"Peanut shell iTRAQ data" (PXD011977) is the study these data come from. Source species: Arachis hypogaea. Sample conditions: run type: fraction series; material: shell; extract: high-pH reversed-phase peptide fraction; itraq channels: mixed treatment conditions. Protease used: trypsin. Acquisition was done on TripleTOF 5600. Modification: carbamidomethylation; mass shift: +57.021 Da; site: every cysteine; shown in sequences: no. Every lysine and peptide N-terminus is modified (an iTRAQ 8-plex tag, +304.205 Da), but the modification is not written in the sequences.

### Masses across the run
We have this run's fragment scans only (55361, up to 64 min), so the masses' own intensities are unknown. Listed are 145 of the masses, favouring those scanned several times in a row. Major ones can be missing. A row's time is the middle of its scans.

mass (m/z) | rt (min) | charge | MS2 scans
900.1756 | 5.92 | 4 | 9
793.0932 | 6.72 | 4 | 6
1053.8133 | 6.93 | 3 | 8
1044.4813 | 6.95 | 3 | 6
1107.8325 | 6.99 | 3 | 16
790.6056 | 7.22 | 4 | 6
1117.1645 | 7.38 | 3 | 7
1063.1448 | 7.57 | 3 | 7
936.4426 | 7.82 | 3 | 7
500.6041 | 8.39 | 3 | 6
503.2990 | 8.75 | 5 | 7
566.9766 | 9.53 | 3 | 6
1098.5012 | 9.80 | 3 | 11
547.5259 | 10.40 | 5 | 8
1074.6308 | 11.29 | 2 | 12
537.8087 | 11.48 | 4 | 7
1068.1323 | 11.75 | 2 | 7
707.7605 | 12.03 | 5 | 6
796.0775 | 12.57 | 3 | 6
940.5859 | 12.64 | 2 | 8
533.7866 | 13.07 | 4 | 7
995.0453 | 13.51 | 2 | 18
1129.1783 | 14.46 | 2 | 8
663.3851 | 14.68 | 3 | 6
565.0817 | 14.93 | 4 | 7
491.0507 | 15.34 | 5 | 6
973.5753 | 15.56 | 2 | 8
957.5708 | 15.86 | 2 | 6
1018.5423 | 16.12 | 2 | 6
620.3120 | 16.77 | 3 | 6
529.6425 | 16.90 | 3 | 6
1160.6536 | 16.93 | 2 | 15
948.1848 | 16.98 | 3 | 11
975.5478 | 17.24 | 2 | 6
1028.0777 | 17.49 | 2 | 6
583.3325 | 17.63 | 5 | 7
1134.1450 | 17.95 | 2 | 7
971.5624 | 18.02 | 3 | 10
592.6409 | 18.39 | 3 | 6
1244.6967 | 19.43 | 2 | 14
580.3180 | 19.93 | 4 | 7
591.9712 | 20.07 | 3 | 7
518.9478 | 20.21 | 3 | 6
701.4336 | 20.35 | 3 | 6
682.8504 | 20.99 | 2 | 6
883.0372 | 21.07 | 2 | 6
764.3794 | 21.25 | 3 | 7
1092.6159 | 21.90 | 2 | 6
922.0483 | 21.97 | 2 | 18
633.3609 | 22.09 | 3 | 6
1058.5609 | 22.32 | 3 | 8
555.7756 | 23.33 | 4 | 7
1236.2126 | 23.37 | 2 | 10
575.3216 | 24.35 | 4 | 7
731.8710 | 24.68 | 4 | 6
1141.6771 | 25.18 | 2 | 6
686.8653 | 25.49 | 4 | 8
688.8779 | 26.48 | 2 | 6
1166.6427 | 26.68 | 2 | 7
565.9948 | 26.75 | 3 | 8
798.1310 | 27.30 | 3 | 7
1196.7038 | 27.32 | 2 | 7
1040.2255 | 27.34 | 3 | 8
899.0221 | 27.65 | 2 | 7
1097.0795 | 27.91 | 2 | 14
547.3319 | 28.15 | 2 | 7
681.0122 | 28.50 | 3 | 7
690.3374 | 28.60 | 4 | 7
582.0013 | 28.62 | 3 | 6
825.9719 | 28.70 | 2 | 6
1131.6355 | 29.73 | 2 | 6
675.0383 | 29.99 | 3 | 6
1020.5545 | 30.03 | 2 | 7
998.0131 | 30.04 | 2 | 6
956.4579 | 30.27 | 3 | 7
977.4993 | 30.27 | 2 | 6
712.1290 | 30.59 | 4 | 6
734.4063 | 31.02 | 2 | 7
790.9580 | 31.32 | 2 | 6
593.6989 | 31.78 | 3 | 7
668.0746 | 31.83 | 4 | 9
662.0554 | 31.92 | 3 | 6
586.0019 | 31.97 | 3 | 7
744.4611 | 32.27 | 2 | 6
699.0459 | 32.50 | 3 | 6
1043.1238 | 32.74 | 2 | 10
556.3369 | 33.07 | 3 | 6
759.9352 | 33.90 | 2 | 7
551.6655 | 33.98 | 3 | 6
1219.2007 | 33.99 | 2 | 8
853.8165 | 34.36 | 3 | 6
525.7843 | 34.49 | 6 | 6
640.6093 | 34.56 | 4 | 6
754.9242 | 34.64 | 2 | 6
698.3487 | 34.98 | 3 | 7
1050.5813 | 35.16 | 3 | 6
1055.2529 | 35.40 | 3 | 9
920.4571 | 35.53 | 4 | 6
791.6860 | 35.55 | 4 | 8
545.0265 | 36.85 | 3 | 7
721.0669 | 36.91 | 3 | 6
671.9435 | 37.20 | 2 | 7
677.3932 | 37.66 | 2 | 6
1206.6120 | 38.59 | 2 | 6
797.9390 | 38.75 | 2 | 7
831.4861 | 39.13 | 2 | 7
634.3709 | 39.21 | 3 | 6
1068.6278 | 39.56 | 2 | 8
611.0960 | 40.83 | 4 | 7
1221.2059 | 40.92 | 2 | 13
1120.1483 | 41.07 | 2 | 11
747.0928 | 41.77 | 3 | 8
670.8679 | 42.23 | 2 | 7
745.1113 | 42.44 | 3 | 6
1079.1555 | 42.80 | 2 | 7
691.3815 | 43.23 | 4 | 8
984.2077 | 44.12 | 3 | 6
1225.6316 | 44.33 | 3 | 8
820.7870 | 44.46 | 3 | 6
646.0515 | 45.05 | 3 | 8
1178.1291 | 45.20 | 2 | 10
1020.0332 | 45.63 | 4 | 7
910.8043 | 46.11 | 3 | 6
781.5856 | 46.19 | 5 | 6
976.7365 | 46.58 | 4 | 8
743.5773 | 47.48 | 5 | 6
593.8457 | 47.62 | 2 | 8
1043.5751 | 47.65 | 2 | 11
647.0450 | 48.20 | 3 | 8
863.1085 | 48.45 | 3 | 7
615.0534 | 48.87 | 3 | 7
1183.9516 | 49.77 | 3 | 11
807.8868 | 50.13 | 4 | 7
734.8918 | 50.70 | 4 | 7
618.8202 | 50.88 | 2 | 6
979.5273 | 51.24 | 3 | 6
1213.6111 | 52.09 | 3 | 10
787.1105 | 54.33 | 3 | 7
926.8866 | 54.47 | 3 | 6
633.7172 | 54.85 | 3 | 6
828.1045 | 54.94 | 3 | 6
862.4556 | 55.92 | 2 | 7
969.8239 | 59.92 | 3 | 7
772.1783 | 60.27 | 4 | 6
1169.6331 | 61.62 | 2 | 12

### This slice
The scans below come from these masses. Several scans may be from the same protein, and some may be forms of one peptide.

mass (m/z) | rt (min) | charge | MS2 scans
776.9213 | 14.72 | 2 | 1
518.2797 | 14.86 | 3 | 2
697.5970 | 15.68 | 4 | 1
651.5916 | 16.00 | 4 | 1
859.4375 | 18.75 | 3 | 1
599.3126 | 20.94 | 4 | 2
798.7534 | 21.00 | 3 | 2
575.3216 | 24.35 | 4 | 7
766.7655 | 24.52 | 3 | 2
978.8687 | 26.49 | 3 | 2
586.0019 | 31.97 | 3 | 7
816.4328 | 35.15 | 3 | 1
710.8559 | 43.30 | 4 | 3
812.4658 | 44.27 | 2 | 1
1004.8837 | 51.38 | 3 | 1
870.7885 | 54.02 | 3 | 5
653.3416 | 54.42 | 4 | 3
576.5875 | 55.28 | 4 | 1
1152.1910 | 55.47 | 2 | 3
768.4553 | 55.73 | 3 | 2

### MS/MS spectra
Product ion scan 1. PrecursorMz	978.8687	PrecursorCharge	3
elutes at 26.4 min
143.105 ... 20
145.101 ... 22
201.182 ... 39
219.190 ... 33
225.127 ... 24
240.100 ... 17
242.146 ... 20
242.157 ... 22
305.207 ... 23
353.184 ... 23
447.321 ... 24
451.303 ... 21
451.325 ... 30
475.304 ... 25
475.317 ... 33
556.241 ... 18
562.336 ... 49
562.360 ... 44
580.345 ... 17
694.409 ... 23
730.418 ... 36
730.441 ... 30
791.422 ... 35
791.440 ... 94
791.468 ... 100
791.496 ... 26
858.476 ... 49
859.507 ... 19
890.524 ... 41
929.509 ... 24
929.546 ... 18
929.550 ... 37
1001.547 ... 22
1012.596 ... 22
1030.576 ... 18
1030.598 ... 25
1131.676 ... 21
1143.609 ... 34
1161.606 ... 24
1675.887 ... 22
Annotation:
- 447.321: a2+
- 451.325: y1+
- 475.317: b2+
- 562.360: b3+
- 694.409: y3+
- 730.441: b5+
- 791.468: y4+
- 890.524: y5+
- 929.546: b7+
- 1001.547: y6-NH3+
- 1012.596: b8-H2O+
- 1030.576: b8+
- 1131.676: y7+
- 1143.609: b9-H2O+
- 1161.606: b9+
- 1675.887: b14+
Leading candidate: GLSPAQATMGSEQIQLQVPNEK
Estimated confidence: 0.99
Protein: K Homology domain-containing protein (Ahy_B05g078799, A0A444Z820)

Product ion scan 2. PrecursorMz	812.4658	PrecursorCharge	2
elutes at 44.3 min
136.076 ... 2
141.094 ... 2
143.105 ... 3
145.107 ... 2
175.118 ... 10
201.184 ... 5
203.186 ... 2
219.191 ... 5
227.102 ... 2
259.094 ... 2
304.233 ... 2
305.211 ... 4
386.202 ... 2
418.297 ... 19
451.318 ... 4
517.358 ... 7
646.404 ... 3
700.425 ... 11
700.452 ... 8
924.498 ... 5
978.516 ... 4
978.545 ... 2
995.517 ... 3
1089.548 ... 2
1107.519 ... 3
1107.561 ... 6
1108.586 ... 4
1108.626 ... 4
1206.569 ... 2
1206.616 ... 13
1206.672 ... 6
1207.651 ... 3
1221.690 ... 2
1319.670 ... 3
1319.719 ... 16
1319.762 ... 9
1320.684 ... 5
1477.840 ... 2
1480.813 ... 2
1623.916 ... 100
Annotation:
- 136.076: Imm-Y
- 175.118: y1+
- 305.211: intact tag
- 386.202: y3-NH3+
- 418.297: b1+
- 517.358: b2+
- 646.404: b3+
- 700.425: y6+
- 924.498: b5+
- 978.516: y8+
- 995.517: b6+
- 1089.548: y9-H2O+
- 1107.561: y9+
- 1108.626: b7+
- 1206.616: y10+
- 1221.690: b8+
- 1623.916: prec+
Leading candidate: LVEYDALLLDR
Estimated confidence: 0.99
Protein: phosphoenolpyruvate carboxylase (PEPC3, C9W979)

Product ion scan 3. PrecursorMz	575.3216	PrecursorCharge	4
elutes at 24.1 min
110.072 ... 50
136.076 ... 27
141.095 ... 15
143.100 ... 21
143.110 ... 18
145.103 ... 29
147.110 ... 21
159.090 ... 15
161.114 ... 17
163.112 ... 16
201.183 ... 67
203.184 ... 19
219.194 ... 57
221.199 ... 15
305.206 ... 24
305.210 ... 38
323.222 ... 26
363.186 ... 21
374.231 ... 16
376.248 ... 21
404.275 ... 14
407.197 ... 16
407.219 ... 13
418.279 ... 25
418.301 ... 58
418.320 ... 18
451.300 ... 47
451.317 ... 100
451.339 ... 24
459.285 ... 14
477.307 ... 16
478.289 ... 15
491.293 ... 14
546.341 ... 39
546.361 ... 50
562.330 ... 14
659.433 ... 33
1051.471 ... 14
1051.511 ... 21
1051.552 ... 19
Annotation:
- 110.072: Imm-H
- 305.210: intact tag
- 418.301: b1+
- 451.317: y1+
- 546.361: b2+
- 659.433: b3+
- 1051.511: y7+
Leading candidate: IQLIPQHLPEGDDSK
Estimated confidence: 0.90
Protein: K Homology domain-containing protein (Ahy_B05g078799, A0A444Z820)

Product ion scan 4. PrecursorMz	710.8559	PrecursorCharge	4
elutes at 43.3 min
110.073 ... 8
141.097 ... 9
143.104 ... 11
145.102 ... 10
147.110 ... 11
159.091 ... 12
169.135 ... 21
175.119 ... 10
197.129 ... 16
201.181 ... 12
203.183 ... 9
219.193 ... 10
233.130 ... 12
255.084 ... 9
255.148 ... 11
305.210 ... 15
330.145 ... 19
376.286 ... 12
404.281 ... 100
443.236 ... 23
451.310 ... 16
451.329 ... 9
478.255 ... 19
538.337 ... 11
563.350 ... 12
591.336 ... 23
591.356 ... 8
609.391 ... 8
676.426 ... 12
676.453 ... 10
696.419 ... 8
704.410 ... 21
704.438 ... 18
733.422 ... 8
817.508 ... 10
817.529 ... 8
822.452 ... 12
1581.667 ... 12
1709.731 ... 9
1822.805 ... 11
Annotation:
- 159.091: Imm-W
- 175.119: y1+
- 255.148: y2-NH3+
- 305.210: intact tag
- 376.286: a1+
- 404.281: b1+
- 443.236: y4+
- 733.422: b4-H2O+
- 822.452: b5+
- 1581.667: y14+
- 1709.731: y15+
- 1822.805: y16+
Leading candidate: VPYSAPVIQFSSWMGGDRDGNPR
Estimated confidence: 0.90
Protein: phosphoenolpyruvate carboxylase (PEPC3, C9W979)

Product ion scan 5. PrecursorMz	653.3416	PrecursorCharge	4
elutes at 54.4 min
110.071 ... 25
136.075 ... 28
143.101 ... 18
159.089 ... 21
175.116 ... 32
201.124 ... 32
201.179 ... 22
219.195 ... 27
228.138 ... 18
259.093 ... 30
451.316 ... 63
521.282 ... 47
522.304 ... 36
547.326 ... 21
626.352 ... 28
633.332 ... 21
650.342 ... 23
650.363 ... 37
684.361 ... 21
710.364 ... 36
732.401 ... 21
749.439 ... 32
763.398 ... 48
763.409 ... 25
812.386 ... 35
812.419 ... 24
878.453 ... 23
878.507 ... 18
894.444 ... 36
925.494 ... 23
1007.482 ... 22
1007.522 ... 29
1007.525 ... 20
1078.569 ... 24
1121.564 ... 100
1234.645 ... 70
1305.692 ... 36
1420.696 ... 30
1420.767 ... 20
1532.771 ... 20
Annotation:
- 110.071: Imm-H
- 136.075: Imm-Y
- 175.116: y1+
- 259.093: int(EE)
- 522.304: y4+
- 626.352: b3+
- 633.332: y5-NH3+
- 650.363: y5+
- 710.364: b10++
- 732.401: y6-NH3+
- 749.439: y6+
- 763.409: b4+
- 894.444: b5+
- 1007.522: y8+
- 1007.525: b6+
- 1078.569: y9+
- 1121.564: b7+
- 1234.645: b8+
- 1305.692: b9+
Leading candidate: SFSHMLNLANLAEEVQIAYR
Estimated confidence: 0.99
Protein: phosphoenolpyruvate carboxylase (PEPC3, C9W979)

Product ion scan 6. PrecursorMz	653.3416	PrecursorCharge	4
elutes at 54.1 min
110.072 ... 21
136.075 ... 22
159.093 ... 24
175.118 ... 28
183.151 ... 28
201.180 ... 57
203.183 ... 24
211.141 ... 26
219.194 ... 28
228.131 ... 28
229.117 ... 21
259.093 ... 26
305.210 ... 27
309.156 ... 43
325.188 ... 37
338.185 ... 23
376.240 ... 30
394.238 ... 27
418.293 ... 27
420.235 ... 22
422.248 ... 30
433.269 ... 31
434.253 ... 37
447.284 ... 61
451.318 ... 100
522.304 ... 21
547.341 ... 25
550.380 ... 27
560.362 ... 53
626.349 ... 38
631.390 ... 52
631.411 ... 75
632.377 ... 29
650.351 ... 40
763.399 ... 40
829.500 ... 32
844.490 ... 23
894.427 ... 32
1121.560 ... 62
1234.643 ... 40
The same precursor as scan 5 and at about the same time. The peaks in common include scan 5's b3+, b4+, b5+, b7+, b8+, y1+, y4+ and y5+.
Annotation:
- 110.072: Imm-H
- 136.075: Imm-Y
- 175.118: y1+
- 305.210: intact tag
- 338.185: y2+
- 522.304: y4+
- 626.349: b3+
- 650.351: y5+
- 763.399: b4+
- 894.427: b5+
- 1121.560: b7+
- 1234.643: b8+
Leading candidate: SFSHMLNLANLAEEVQIAYR
Estimated confidence: 0.90
Protein: phosphoenolpyruvate carboxylase (PEPC3, C9W979)

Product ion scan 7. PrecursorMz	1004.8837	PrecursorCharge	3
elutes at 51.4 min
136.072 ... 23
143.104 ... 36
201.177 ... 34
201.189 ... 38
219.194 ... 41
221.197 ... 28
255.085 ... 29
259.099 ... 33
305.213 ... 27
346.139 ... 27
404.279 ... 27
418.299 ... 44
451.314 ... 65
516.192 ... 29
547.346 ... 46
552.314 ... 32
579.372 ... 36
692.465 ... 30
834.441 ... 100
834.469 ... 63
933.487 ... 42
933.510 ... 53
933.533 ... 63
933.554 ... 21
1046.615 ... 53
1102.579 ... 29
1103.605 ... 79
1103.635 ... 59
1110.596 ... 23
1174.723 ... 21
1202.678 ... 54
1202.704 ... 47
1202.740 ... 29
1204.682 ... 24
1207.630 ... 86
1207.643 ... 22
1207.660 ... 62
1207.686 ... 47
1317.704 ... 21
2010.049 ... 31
Annotation:
- 305.213: intact tag
- 834.441: y15++
- 933.487: b8+
- 1103.605: b10+
- 1317.704: y26-NH3++
Leading candidate: GSVAEGAGLGELYEEAIASGFLLVISR
Estimated confidence: 0.55
Protein: Uncharacterized protein (Ahy_B10g104776, A0A444X6H2), if the peptide is right

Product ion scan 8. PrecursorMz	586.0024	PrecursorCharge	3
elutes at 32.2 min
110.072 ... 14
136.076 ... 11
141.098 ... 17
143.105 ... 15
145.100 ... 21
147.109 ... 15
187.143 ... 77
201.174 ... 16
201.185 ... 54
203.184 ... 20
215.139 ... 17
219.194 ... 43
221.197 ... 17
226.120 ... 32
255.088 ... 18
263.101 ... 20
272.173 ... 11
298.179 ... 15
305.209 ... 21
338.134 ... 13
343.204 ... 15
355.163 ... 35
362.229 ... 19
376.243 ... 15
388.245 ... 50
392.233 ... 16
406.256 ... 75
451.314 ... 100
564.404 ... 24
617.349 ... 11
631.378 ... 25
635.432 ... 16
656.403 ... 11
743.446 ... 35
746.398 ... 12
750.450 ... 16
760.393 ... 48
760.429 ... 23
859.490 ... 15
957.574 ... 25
Annotation:
- 355.163: int(PQE)
- 406.256: b1+
- 451.314: y1+
- 564.404: y2+
- 631.378: b3+
- 635.432: y3+
- 760.429: b4+
- 859.490: b5+
Leading candidate: TPQEVFDALK
Estimated confidence: 0.99
Protein: phosphoenolpyruvate carboxylase (PEPC3, C9W979)

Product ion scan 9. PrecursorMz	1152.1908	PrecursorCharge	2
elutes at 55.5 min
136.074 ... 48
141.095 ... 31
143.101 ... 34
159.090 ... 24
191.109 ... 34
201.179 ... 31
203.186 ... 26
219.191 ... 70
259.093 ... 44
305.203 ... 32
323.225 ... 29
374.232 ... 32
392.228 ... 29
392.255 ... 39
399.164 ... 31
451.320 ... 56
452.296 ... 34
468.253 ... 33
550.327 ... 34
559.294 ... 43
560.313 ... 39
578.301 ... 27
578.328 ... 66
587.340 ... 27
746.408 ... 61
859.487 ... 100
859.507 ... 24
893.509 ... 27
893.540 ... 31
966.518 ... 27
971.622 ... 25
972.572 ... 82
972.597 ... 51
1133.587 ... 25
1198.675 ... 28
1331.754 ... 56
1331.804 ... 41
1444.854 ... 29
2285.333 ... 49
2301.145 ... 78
Annotation:
- 159.090: Imm-W
- 451.320: y1+
- 550.327: a2+
- 560.313: b2-H2O+
- 578.328: b2+
- 746.408: b4+
- 859.507: b5+
- 893.540: y5+
- 972.572: b6+
- 1198.675: b8+
- 1331.804: y9+
- 1444.854: y10+
Leading candidate: SWPALLPELVSNLQK
Estimated confidence: 0.99
Protein: Importin N-terminal domain-containing protein (Ahy_A06g027687, A0A445CPG8)

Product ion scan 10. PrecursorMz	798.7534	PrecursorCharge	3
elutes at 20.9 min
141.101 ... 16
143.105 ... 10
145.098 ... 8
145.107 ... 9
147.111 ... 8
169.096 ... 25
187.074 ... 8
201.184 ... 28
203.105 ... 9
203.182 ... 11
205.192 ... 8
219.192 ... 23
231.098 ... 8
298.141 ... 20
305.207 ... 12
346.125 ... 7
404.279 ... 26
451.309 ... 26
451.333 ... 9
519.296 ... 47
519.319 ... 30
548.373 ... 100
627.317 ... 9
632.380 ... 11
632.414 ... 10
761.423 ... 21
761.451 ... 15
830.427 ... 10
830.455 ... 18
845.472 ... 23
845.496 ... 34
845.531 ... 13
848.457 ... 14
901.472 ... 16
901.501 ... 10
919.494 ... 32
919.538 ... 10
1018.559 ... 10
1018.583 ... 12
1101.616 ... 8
Annotation:
- 404.279: b1+
- 451.309: y1+
- 519.296: b2+
- 548.373: y2+
- 632.380: b3+
- 761.423: b4+
- 830.455: b5-H2O+
- 845.496: y5+
- 848.457: b5+
- 901.501: b6-H2O+
- 919.494: b6+
- 1018.583: b7+
- 1101.616: b8-H2O+
Leading candidate: VDLESAVTEDGEPAEPK
Estimated confidence: 0.99
Protein: K Homology domain-containing protein (Ahy_B05g078799, A0A444Z820)

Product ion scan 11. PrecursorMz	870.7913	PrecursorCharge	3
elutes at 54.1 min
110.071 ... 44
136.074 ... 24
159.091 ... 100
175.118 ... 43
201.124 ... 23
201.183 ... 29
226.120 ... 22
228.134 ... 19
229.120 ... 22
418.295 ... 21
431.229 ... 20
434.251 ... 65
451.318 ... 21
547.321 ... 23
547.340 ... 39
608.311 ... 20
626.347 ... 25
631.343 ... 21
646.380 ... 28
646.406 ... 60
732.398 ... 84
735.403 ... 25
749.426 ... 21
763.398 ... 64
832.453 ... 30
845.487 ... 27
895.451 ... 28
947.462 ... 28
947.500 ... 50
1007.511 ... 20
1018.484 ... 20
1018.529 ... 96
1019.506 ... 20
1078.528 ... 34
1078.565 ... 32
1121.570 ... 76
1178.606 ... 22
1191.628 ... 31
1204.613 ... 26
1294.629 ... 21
The same neutral mass as scan 5, at another charge and at about the same time. Recurring here: scan 5's b3+, b4+, b6+, b7+, y1+, y6+ and y9+.
Annotation:
- 110.071: Imm-H
- 136.074: Imm-Y
- 175.118: y1+
- 431.229: y7-NH3++
- 626.347: b3+
- 732.398: y6-NH3+
- 735.403: a4+
- 749.426: y6+
- 763.398: b4+
- 1007.511: b6+
- 1078.565: y9+
- 1121.570: b7+
- 1191.628: y10+
Leading candidate: SFSHMLNLANLAEEVQIAYR
Estimated confidence: 0.90
Protein: phosphoenolpyruvate carboxylase (PEPC3, C9W979)

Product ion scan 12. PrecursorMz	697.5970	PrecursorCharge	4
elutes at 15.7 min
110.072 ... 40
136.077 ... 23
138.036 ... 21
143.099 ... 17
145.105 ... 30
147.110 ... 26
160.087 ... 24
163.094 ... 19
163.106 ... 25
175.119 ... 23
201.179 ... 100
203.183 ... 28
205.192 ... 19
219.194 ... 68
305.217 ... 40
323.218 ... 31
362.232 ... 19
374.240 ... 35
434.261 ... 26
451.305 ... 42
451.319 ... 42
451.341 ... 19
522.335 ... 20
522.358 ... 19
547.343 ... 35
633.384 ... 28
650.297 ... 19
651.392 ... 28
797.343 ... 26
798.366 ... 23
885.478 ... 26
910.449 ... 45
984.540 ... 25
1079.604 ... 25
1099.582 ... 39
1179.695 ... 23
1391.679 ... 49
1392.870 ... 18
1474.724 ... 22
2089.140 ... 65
Annotation:
- 110.072: Imm-H
- 136.077: Imm-Y
- 434.261: b1+
- 451.319: y1+
- 522.358: y2+
- 547.343: b2+
- 633.384: y3-H2O+
- 651.392: y3+
- 885.478: b5+
- 984.540: b6+
- 1099.582: b7+
- 1391.679: b9+
- 1474.724: b10-H2O+
Leading candidate: EISHNVDYETEEASEVEAK
Estimated confidence: 0.99
Protein: TPX2 C-terminal domain-containing protein (Ahy_B03g062680, A0A444ZV39)

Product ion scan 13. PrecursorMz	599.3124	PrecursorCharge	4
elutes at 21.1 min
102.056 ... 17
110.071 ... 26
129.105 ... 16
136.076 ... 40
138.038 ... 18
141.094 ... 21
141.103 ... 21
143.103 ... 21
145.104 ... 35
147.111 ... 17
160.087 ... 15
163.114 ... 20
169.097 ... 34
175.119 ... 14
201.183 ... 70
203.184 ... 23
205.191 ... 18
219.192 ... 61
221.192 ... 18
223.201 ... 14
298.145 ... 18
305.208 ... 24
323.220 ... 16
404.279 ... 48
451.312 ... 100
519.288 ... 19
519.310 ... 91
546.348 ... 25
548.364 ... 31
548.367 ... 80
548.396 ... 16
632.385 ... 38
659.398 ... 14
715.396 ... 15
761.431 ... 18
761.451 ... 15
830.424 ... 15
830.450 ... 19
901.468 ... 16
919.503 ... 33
Same neutral mass as scan 10, in a different charge state and at about the same time. Shared peaks include scan 10's b1+, b2+, b3+, b4+, b6+, y1+ and y2+.
Annotation:
- 102.056: Imm-E
- 404.279: b1+
- 451.312: y1+
- 519.310: b2+
- 548.367: y2+
- 632.385: b3+
- 659.398: y3-H2O+
- 761.431: b4+
- 830.450: b5-H2O+
- 919.503: b6+
Leading candidate: VDLESAVTEDGEPAEPK
Estimated confidence: 0.90
Protein: K Homology domain-containing protein (Ahy_B05g078799, A0A444Z820)

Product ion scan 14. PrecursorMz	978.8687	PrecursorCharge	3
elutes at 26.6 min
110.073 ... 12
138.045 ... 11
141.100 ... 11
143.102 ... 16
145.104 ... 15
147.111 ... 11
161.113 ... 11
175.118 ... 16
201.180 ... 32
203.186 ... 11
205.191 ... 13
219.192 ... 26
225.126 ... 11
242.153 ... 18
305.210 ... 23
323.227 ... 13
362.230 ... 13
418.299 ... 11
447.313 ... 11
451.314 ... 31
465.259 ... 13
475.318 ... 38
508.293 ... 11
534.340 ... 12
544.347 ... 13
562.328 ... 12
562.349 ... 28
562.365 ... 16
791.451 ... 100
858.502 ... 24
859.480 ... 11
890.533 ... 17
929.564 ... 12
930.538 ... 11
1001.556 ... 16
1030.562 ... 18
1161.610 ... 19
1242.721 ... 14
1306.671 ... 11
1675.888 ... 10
Same precursor as scan 1 and at about the same time. The peaks in common include that scan's b2+, b3+, b9+, b14+, y1+, y4+ and y5+.
Annotation:
- 305.210: intact tag
- 362.230: b1+
- 451.314: y1+
- 475.318: b2+
- 544.347: b3-H2O+
- 562.349: b3+
- 791.451: y4+
- 858.502: b6+
- 890.533: y5+
- 1001.556: y6-NH3+
- 1161.610: b9+
- 1242.721: y8-NH3+
- 1675.888: b14+
Leading candidate: GLSPAQATMGSEQIQLQVPNEK
Estimated confidence: 0.90
Protein: K Homology domain-containing protein (Ahy_B05g078799, A0A444Z820)

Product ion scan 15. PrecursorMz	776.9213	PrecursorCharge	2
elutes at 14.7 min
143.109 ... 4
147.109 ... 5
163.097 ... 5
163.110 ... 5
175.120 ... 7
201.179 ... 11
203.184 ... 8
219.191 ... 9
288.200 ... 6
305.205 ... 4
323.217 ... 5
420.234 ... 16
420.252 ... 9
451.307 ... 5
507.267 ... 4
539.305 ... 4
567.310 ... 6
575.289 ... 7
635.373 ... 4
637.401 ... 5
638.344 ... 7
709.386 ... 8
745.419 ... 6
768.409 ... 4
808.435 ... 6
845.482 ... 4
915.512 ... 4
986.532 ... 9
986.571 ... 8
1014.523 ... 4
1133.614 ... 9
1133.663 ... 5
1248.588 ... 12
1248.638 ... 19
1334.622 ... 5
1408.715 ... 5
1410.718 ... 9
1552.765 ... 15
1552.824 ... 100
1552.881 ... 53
Annotation:
- 175.120: y1+
- 420.234: b1+
- 539.305: a2+
- 567.310: b2+
- 575.289: y5+
- 638.344: b3+
- 709.386: b4+
- 768.409: prec-NH3++
- 808.435: b5+
- 915.512: y9+
- 986.532: y10+
- 1133.614: y11+
Leading candidate: DFAAVAVGTNQR
Estimated confidence: 0.99
Protein: AAA+ ATPase domain-containing protein (Ahy_A08g038266, A0A445BSZ5)

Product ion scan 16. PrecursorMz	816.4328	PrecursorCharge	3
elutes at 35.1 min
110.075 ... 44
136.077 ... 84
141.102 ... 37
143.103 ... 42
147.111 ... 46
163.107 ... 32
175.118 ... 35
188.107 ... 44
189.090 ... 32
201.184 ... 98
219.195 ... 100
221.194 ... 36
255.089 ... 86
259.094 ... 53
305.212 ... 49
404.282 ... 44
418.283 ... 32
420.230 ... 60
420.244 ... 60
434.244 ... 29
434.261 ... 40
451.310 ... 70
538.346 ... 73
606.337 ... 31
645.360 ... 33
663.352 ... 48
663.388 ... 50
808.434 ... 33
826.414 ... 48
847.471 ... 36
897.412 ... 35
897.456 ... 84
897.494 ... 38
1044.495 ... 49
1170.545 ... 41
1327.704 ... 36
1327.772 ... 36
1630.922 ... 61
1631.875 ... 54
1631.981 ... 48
Annotation:
- 451.310: y1+
- 663.352: b4+
- 663.388: y3+
- 826.414: b5+
- 847.471: y5+
- 897.456: b6+
Leading candidate: EAASYAFGSILEGPSPDK
Estimated confidence: 0.90
Protein: Importin N-terminal domain-containing protein (Ahy_A07g034127, A0A445CB29)

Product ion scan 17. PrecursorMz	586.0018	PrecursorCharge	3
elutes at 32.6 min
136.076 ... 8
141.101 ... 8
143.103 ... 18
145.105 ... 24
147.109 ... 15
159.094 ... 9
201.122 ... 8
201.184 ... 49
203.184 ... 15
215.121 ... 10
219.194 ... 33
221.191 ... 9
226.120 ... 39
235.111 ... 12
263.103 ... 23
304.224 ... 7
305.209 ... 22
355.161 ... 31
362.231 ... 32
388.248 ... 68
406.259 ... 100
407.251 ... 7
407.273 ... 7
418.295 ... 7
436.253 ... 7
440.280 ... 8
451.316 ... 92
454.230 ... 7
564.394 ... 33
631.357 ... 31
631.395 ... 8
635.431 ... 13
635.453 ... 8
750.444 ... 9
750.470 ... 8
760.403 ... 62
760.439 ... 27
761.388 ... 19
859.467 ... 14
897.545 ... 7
The same precursor as scan 8 and at about the same time. Shared peaks include that scan's b1+, y1+, y2+ and y3+.
Annotation:
- 305.209: intact tag
- 406.259: b1+
- 451.316: y1+
- 564.394: y2+
- 631.357: b3+
- 635.431: y3+
- 750.470: y4+
- 760.403: b4+
- 859.467: b5+
- 897.545: y5+
Leading candidate: TPQEVFDALK
Estimated confidence: 0.99
Protein: phosphoenolpyruvate carboxylase (PEPC3, C9W979)

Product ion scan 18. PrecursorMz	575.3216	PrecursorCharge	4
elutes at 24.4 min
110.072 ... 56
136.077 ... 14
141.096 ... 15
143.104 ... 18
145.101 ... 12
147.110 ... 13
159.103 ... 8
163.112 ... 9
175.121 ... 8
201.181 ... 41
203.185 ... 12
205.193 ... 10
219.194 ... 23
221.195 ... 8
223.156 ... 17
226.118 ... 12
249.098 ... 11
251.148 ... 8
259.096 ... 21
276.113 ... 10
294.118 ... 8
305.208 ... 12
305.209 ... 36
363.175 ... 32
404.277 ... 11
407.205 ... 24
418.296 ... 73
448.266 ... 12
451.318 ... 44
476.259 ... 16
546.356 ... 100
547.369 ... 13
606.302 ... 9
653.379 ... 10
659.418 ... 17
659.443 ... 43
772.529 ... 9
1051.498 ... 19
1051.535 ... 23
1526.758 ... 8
Same precursor as scan 3 and at about the same time. Shared peaks include that scan's b1+, b2+, b3+, y1+ and y7+.
Annotation:
- 110.072: Imm-H
- 223.156: int(HL-CO)
- 226.118: int(PQ)
- 251.148: int(HL)
- 418.296: b1+
- 451.318: y1+
- 476.259: int(IPQH)
- 546.356: b2+
- 653.379: y3+
- 659.443: b3+
- 772.529: b4+
- 1051.535: y7+
- 1526.758: y11+
Leading candidate: IQLIPQHLPEGDDSK
Estimated confidence: 0.99
Protein: K Homology domain-containing protein (Ahy_B05g078799, A0A444Z820)

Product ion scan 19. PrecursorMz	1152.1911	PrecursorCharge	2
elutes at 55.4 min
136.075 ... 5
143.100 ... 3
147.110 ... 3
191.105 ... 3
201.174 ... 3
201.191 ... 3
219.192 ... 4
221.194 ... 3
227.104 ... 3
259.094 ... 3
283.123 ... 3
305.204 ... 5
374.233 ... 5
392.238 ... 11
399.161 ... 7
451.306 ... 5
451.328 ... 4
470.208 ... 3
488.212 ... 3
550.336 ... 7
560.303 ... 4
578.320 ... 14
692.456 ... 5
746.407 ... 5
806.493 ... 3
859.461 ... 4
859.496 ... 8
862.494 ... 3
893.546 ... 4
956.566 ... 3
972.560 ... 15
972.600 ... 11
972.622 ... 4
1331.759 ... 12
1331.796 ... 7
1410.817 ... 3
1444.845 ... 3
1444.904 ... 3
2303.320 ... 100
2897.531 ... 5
Same precursor as scan 9 and at about the same time. Shared peaks include that scan's b2+, b4+, b5+, y5+, y9+ and y10+.
Annotation:
- 392.238: b1+
- 451.306: y1+
- 550.336: a2+
- 560.303: b2-H2O+
- 578.320: b2+
- 692.456: y3+
- 746.407: b4+
- 806.493: y4+
- 859.496: b5+
- 893.546: y5+
- 956.566: y14++
- 972.600: b6+
- 1331.796: y9+
- 1410.817: b10+
- 1444.845: y10+
Leading candidate: SWPALLPELVSNLQK
Estimated confidence: 0.99
Protein: Importin N-terminal domain-containing protein (Ahy_A06g027687, A0A445CPG8)

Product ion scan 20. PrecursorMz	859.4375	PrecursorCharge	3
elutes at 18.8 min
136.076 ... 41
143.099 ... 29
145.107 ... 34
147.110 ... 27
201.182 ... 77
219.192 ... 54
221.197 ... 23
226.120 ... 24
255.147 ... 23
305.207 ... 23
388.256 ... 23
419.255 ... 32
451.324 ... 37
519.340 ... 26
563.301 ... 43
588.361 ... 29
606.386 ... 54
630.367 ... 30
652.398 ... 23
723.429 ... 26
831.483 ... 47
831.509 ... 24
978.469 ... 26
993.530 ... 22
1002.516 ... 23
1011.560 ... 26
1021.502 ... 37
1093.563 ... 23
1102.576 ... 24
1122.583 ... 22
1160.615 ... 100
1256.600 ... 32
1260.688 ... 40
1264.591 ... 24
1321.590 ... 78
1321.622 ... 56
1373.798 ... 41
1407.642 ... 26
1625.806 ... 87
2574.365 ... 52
Annotation:
- 136.076: Imm-Y
- 226.120: int(GAP)
- 255.147: y2-NH3+
- 519.340: b2+
- 563.301: y5+
- 588.361: b3-H2O+
- 606.386: b3+
- 831.483: b5+
- 1011.560: b7-H2O+
- 1256.600: y11+
Leading candidate: TLSPQPTYQYDSTQVYGAPR
Estimated confidence: 0.90
Protein: K Homology domain-containing protein (Ahy_B05g078799, A0A444Z820)

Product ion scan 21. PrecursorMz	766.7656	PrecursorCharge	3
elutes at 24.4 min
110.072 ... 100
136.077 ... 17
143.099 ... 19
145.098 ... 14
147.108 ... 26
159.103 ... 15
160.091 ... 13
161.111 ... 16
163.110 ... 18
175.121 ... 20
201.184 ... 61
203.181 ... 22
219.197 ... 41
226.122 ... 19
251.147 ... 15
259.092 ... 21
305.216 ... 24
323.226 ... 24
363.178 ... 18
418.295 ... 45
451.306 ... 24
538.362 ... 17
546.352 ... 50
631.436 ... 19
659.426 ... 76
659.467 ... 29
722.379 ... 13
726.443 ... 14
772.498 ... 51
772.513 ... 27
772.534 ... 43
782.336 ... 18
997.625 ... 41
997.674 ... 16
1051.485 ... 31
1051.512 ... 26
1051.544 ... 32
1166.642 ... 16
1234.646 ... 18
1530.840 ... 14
The same neutral mass as scan 3, in a different charge state and at about the same time. Shared peaks include scan 3's b1+, b2+, b3+, y1+ and y7+.
Annotation:
- 110.072: Imm-H
- 418.295: b1+
- 451.306: y1+
- 546.352: b2+
- 631.436: a3+
- 659.426: b3+
- 772.513: b4+
- 997.625: b6+
- 1051.512: y7+
Leading candidate: IQLIPQHLPEGDDSK
Estimated confidence: 0.90
Protein: K Homology domain-containing protein (Ahy_B05g078799, A0A444Z820)

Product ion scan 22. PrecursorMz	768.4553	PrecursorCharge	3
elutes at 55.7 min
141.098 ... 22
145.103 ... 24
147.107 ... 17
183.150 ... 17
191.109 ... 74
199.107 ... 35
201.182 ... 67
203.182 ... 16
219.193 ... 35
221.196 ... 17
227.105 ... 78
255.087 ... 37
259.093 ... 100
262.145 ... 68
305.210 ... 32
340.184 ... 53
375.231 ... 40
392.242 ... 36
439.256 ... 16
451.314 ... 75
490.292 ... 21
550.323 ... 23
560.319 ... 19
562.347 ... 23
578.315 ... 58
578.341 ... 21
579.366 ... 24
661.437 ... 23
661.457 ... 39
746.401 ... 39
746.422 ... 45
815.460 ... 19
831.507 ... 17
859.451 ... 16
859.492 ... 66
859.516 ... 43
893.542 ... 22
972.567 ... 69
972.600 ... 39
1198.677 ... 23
Same neutral mass as scan 9, in a different charge state and at about the same time. The peaks in common include scan 9's b2+, b4+, b5+, b6+, b8+, y1+ and y5+.
Annotation:
- 305.210: intact tag
- 340.184: int(LPE)
- 392.242: b1+
- 451.314: y1+
- 550.323: a2+
- 560.319: b2-H2O+
- 562.347: y2-NH3+
- 578.315: b2+
- 579.366: y2+
- 746.422: b4+
- 859.492: b5+
- 893.542: y5+
- 972.567: b6+
- 1198.677: b8+
Leading candidate: SWPALLPELVSNLQK
Estimated confidence: 0.99
Protein: Importin N-terminal domain-containing protein (Ahy_A06g027687, A0A445CPG8)

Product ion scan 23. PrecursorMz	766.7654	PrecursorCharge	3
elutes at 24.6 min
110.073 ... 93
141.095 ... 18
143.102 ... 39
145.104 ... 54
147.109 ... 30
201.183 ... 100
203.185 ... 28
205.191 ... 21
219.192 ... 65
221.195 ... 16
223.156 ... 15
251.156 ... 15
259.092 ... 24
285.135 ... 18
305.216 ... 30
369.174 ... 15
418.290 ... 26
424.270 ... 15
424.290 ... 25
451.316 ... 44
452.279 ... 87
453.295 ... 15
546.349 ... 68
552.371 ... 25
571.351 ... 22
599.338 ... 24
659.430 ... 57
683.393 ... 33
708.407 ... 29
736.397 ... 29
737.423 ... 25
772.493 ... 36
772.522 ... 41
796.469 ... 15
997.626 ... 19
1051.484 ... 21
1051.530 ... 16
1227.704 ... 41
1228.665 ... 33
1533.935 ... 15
Same precursor as scan 21 and at about the same time. The peaks in common include that scan's b1+, b2+, b3+, b4+, b6+, y1+ and y7+.
Annotation:
- 110.073: Imm-H
- 418.290: b1+
- 451.316: y1+
- 452.279: int(QLIP)
- 546.349: b2+
- 659.430: b3+
- 737.423: b10++
- 772.522: b4+
- 997.626: b6+
- 1051.530: y7+
Leading candidate: IQLIPQHLPEGDDSK
Estimated confidence: 0.99
Protein: K Homology domain-containing protein (Ahy_B05g078799, A0A444Z820)

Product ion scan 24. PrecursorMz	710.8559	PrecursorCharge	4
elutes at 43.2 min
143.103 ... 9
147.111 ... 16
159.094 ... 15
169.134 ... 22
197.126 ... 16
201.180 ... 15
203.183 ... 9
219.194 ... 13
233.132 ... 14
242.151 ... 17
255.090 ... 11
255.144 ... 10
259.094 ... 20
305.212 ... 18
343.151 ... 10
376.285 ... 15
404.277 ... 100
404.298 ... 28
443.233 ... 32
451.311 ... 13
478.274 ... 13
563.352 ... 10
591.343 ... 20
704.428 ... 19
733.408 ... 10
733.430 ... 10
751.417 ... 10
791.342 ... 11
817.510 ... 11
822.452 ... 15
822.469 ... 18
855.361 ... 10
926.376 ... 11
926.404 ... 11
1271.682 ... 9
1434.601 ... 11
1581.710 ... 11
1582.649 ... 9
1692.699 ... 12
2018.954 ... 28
Same precursor as scan 4 and at about the same time. Recurring here: scan 4's b1+, b5+ and y4+.
Annotation:
- 159.094: Imm-W
- 169.134: int(PV-CO)
- 197.126: int(PV)
- 255.144: y2-NH3+
- 305.212: intact tag
- 376.285: a1+
- 404.277: b1+
- 443.233: y4+
- 733.408: b4-H2O+
- 751.417: b4+
- 791.342: y14++
- 822.469: b5+
- 855.361: y15++
- 926.404: y9-NH3+
- 1434.601: y13+
- 1581.710: y14+
- 1692.699: y15-NH3+
- 2018.954: y18+
Leading candidate: VPYSAPVIQFSSWMGGDRDGNPR
Estimated confidence: 0.90
Protein: phosphoenolpyruvate carboxylase (PEPC3, C9W979)

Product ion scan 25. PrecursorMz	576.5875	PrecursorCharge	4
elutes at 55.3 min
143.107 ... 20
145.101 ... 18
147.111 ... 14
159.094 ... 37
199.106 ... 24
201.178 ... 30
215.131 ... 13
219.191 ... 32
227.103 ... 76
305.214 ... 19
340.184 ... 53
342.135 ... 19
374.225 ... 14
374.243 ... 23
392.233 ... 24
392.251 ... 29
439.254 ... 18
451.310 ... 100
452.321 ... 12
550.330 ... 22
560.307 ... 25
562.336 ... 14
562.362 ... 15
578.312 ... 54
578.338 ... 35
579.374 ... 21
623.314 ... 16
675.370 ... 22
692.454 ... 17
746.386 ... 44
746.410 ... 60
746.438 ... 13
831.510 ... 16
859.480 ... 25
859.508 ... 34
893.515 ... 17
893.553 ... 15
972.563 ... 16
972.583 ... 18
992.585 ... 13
Same neutral mass as scan 22, at another charge and at about the same time. The peaks in common include scan 22's b1+, b4+, b5+, b6+, y1+, y2+ and y5+.
Annotation:
- 159.094: Imm-W
- 340.184: int(LPE)
- 392.251: b1+
- 439.254: int(PELV)
- 451.310: y1+
- 550.330: a2+
- 560.307: b2-H2O+
- 579.374: y2+
- 675.370: b3+
- 692.454: y3+
- 746.410: b4+
- 859.508: b5+
- 893.553: y5+
- 972.583: b6+
- 992.585: y6+
Leading candidate: SWPALLPELVSNLQK
Estimated confidence: 0.99
Protein: Importin N-terminal domain-containing protein (Ahy_A06g027687, A0A445CPG8)

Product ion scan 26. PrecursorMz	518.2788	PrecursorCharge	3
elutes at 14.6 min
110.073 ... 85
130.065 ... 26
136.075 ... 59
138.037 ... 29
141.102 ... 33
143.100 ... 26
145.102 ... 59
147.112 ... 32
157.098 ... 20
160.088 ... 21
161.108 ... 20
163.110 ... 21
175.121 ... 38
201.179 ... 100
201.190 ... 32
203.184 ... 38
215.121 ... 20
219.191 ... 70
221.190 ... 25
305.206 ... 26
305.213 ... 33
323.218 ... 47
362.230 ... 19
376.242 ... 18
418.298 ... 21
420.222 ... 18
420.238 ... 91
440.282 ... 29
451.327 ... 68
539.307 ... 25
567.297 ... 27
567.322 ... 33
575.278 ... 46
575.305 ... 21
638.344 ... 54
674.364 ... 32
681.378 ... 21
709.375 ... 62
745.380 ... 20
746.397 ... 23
Same neutral mass as scan 15, at another charge and at about the same time. Shared peaks include scan 15's b1+, b3+, b4+ and y1+.
Annotation:
- 175.121: y1+
- 305.213: intact tag
- 420.238: b1+
- 539.307: a2+
- 567.297: y11++
- 638.344: b3+
- 674.364: y6+
- 709.375: b4+
Leading candidate: DFAAVAVGTNQR
Estimated confidence: 0.90
Protein: AAA+ ATPase domain-containing protein (Ahy_A08g038266, A0A445BSZ5)

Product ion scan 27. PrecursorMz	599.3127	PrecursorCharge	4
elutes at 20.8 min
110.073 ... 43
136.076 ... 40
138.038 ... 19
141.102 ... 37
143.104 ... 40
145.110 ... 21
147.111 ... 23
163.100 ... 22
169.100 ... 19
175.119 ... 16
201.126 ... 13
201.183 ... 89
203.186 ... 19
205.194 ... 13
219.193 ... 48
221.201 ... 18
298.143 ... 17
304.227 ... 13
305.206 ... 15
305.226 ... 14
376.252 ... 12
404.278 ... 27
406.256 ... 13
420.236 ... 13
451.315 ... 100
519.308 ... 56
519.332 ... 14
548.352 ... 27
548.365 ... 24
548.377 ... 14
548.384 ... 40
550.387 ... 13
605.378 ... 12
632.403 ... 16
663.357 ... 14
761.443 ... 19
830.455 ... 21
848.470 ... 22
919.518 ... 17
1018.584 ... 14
Same precursor as scan 13 and at about the same time. Shared peaks include scan 13's b1+, b2+, b4+, b6+, y1+ and y2+.
Annotation:
- 298.143: int(EPA)
- 404.278: b1+
- 451.315: y1+
- 519.308: b2+
- 548.365: y2+
- 632.403: b3+
- 761.443: b4+
- 830.455: b5-H2O+
- 848.470: b5+
- 919.518: b6+
- 1018.584: b7+
Leading candidate: VDLESAVTEDGEPAEPK
Estimated confidence: 0.99
Protein: K Homology domain-containing protein (Ahy_B05g078799, A0A444Z820)

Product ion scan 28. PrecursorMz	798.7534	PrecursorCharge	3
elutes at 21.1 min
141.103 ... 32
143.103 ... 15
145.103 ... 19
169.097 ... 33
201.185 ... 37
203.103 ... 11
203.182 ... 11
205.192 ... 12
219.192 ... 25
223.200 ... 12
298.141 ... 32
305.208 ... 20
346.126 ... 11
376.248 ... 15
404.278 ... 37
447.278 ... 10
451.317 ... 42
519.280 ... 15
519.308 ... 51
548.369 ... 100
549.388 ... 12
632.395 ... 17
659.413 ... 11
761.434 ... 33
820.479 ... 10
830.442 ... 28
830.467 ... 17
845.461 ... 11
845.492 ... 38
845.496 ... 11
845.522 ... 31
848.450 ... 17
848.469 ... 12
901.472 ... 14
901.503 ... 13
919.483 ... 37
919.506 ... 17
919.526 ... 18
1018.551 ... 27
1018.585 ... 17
Same precursor as scan 10 and at about the same time. Shared peaks include scan 10's b3+, b4+, b5+, b6+, b7+, y1+, y2+ and y5+.
Annotation:
- 141.103: int(PA-CO)
- 169.097: int(PA)
- 298.141: int(EPA)
- 346.126: int(TED)
- 404.278: b1+
- 451.317: y1+
- 519.308: b2+
- 548.369: y2+
- 632.395: b3+
- 659.413: y3-H2O+
- 761.434: b4+
- 830.467: b5-H2O+
- 845.496: y5+
- 848.469: b5+
- 901.503: b6-H2O+
- 919.506: b6+
- 1018.585: b7+
Leading candidate: VDLESAVTEDGEPAEPK
Estimated confidence: 0.99
Protein: K Homology domain-containing protein (Ahy_B05g078799, A0A444Z820)

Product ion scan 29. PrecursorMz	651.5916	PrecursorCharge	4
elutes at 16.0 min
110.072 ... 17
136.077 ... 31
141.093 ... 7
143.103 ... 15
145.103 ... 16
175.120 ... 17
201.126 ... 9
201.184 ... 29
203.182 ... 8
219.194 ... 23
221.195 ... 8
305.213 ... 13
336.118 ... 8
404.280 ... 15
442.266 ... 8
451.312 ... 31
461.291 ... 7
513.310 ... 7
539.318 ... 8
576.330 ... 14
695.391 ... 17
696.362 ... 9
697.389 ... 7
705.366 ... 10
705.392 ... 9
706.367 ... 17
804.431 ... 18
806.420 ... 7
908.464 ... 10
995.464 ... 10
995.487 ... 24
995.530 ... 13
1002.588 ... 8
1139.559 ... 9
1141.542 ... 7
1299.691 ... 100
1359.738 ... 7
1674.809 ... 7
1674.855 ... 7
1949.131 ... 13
Annotation:
- 110.072: Imm-H
- 136.077: Imm-Y
- 175.120: y1+
- 305.213: intact tag
- 442.266: b1+
- 513.310: b2+
- 1002.588: y9+
- 1359.738: y12+
- 1674.855: y15+
Leading candidate: HAESSLDEASNRPNYGLAVLR
Estimated confidence: 0.90
Protein: Importin N-terminal domain-containing protein (Ahy_A06g027687, A0A445CPG8)

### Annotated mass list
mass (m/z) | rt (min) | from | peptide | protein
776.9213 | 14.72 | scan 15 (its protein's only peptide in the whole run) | DFAAVAVGTNQR | AAA+ ATPase domain-containing protein (A0A445BSZ5) (rests on one peptide)
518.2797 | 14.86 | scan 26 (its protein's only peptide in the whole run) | DFAAVAVGTNQR | AAA+ ATPase domain-containing protein (A0A445BSZ5) (rests on one peptide)
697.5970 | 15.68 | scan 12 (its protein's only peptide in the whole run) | EISHNVDYETEEASEVEAK | TPX2 C-terminal domain-containing protein (A0A444ZV39) (rests on one peptide)
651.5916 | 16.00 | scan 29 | HAESSLDEASNRPNYGLAVLR | Importin N-terminal domain-containing protein (A0A445CPG8)
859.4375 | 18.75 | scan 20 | TLSPQPTYQYDSTQVYGAPR | K Homology domain-containing protein (A0A444Z820)
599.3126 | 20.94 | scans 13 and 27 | VDLESAVTEDGEPAEPK | K Homology domain-containing protein (A0A444Z820)
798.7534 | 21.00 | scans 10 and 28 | VDLESAVTEDGEPAEPK | K Homology domain-containing protein (A0A444Z820)
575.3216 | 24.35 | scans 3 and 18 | IQLIPQHLPEGDDSK | K Homology domain-containing protein (A0A444Z820)
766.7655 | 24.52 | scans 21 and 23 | IQLIPQHLPEGDDSK | K Homology domain-containing protein (A0A444Z820)
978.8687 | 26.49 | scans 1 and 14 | GLSPAQATMGSEQIQLQVPNEK | K Homology domain-containing protein (A0A444Z820)
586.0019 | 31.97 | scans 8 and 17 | TPQEVFDALK | PEPC3
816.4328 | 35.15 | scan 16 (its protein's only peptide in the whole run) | EAASYAFGSILEGPSPDK | Importin N-terminal domain-containing protein (A0A445CB29) (rests on one peptide)
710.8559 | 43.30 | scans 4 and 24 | VPYSAPVIQFSSWMGGDRDGNPR | PEPC3
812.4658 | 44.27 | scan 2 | LVEYDALLLDR | PEPC3
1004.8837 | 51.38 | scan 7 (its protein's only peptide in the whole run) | GSVAEGAGLGELYEEAIASGFLLVISR (uncertain) | Uncharacterized protein (A0A444X6H2), if the peptide is right (rests on one peptide)
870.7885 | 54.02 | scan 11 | SFSHMLNLANLAEEVQIAYR | PEPC3
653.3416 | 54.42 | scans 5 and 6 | SFSHMLNLANLAEEVQIAYR | PEPC3
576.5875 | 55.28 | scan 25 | SWPALLPELVSNLQK | Importin N-terminal domain-containing protein (A0A445CPG8)
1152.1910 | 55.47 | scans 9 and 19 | SWPALLPELVSNLQK | Importin N-terminal domain-containing protein (A0A445CPG8)
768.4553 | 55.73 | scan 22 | SWPALLPELVSNLQK | Importin N-terminal domain-containing protein (A0A445CPG8)

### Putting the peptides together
- Scans 1, 3, 10, 13, 14, 18, 20, 21, 23, 27 and 28: 4 peptides of K Homology domain-containing protein (Ahy_B05g078799, A0A444Z820). These scans cover residues 86-102, 286-307, 330-344 and 799-818 of its 818 residues.
- Scans 2, 4, 5, 6, 8, 11, 17 and 24: 4 peptides of phosphoenolpyruvate carboxylase (PEPC3, C9W979). These scans cover residues 30-40, 97-116, 153-162 and 272-294 of its 966 residues.
- Scans 9, 19, 22, 25 and 29: 2 peptides of Importin N-terminal domain-containing protein (Ahy_A06g027687, A0A445CPG8). These scans cover residues 28-48 and 133-147 of its 977 residues.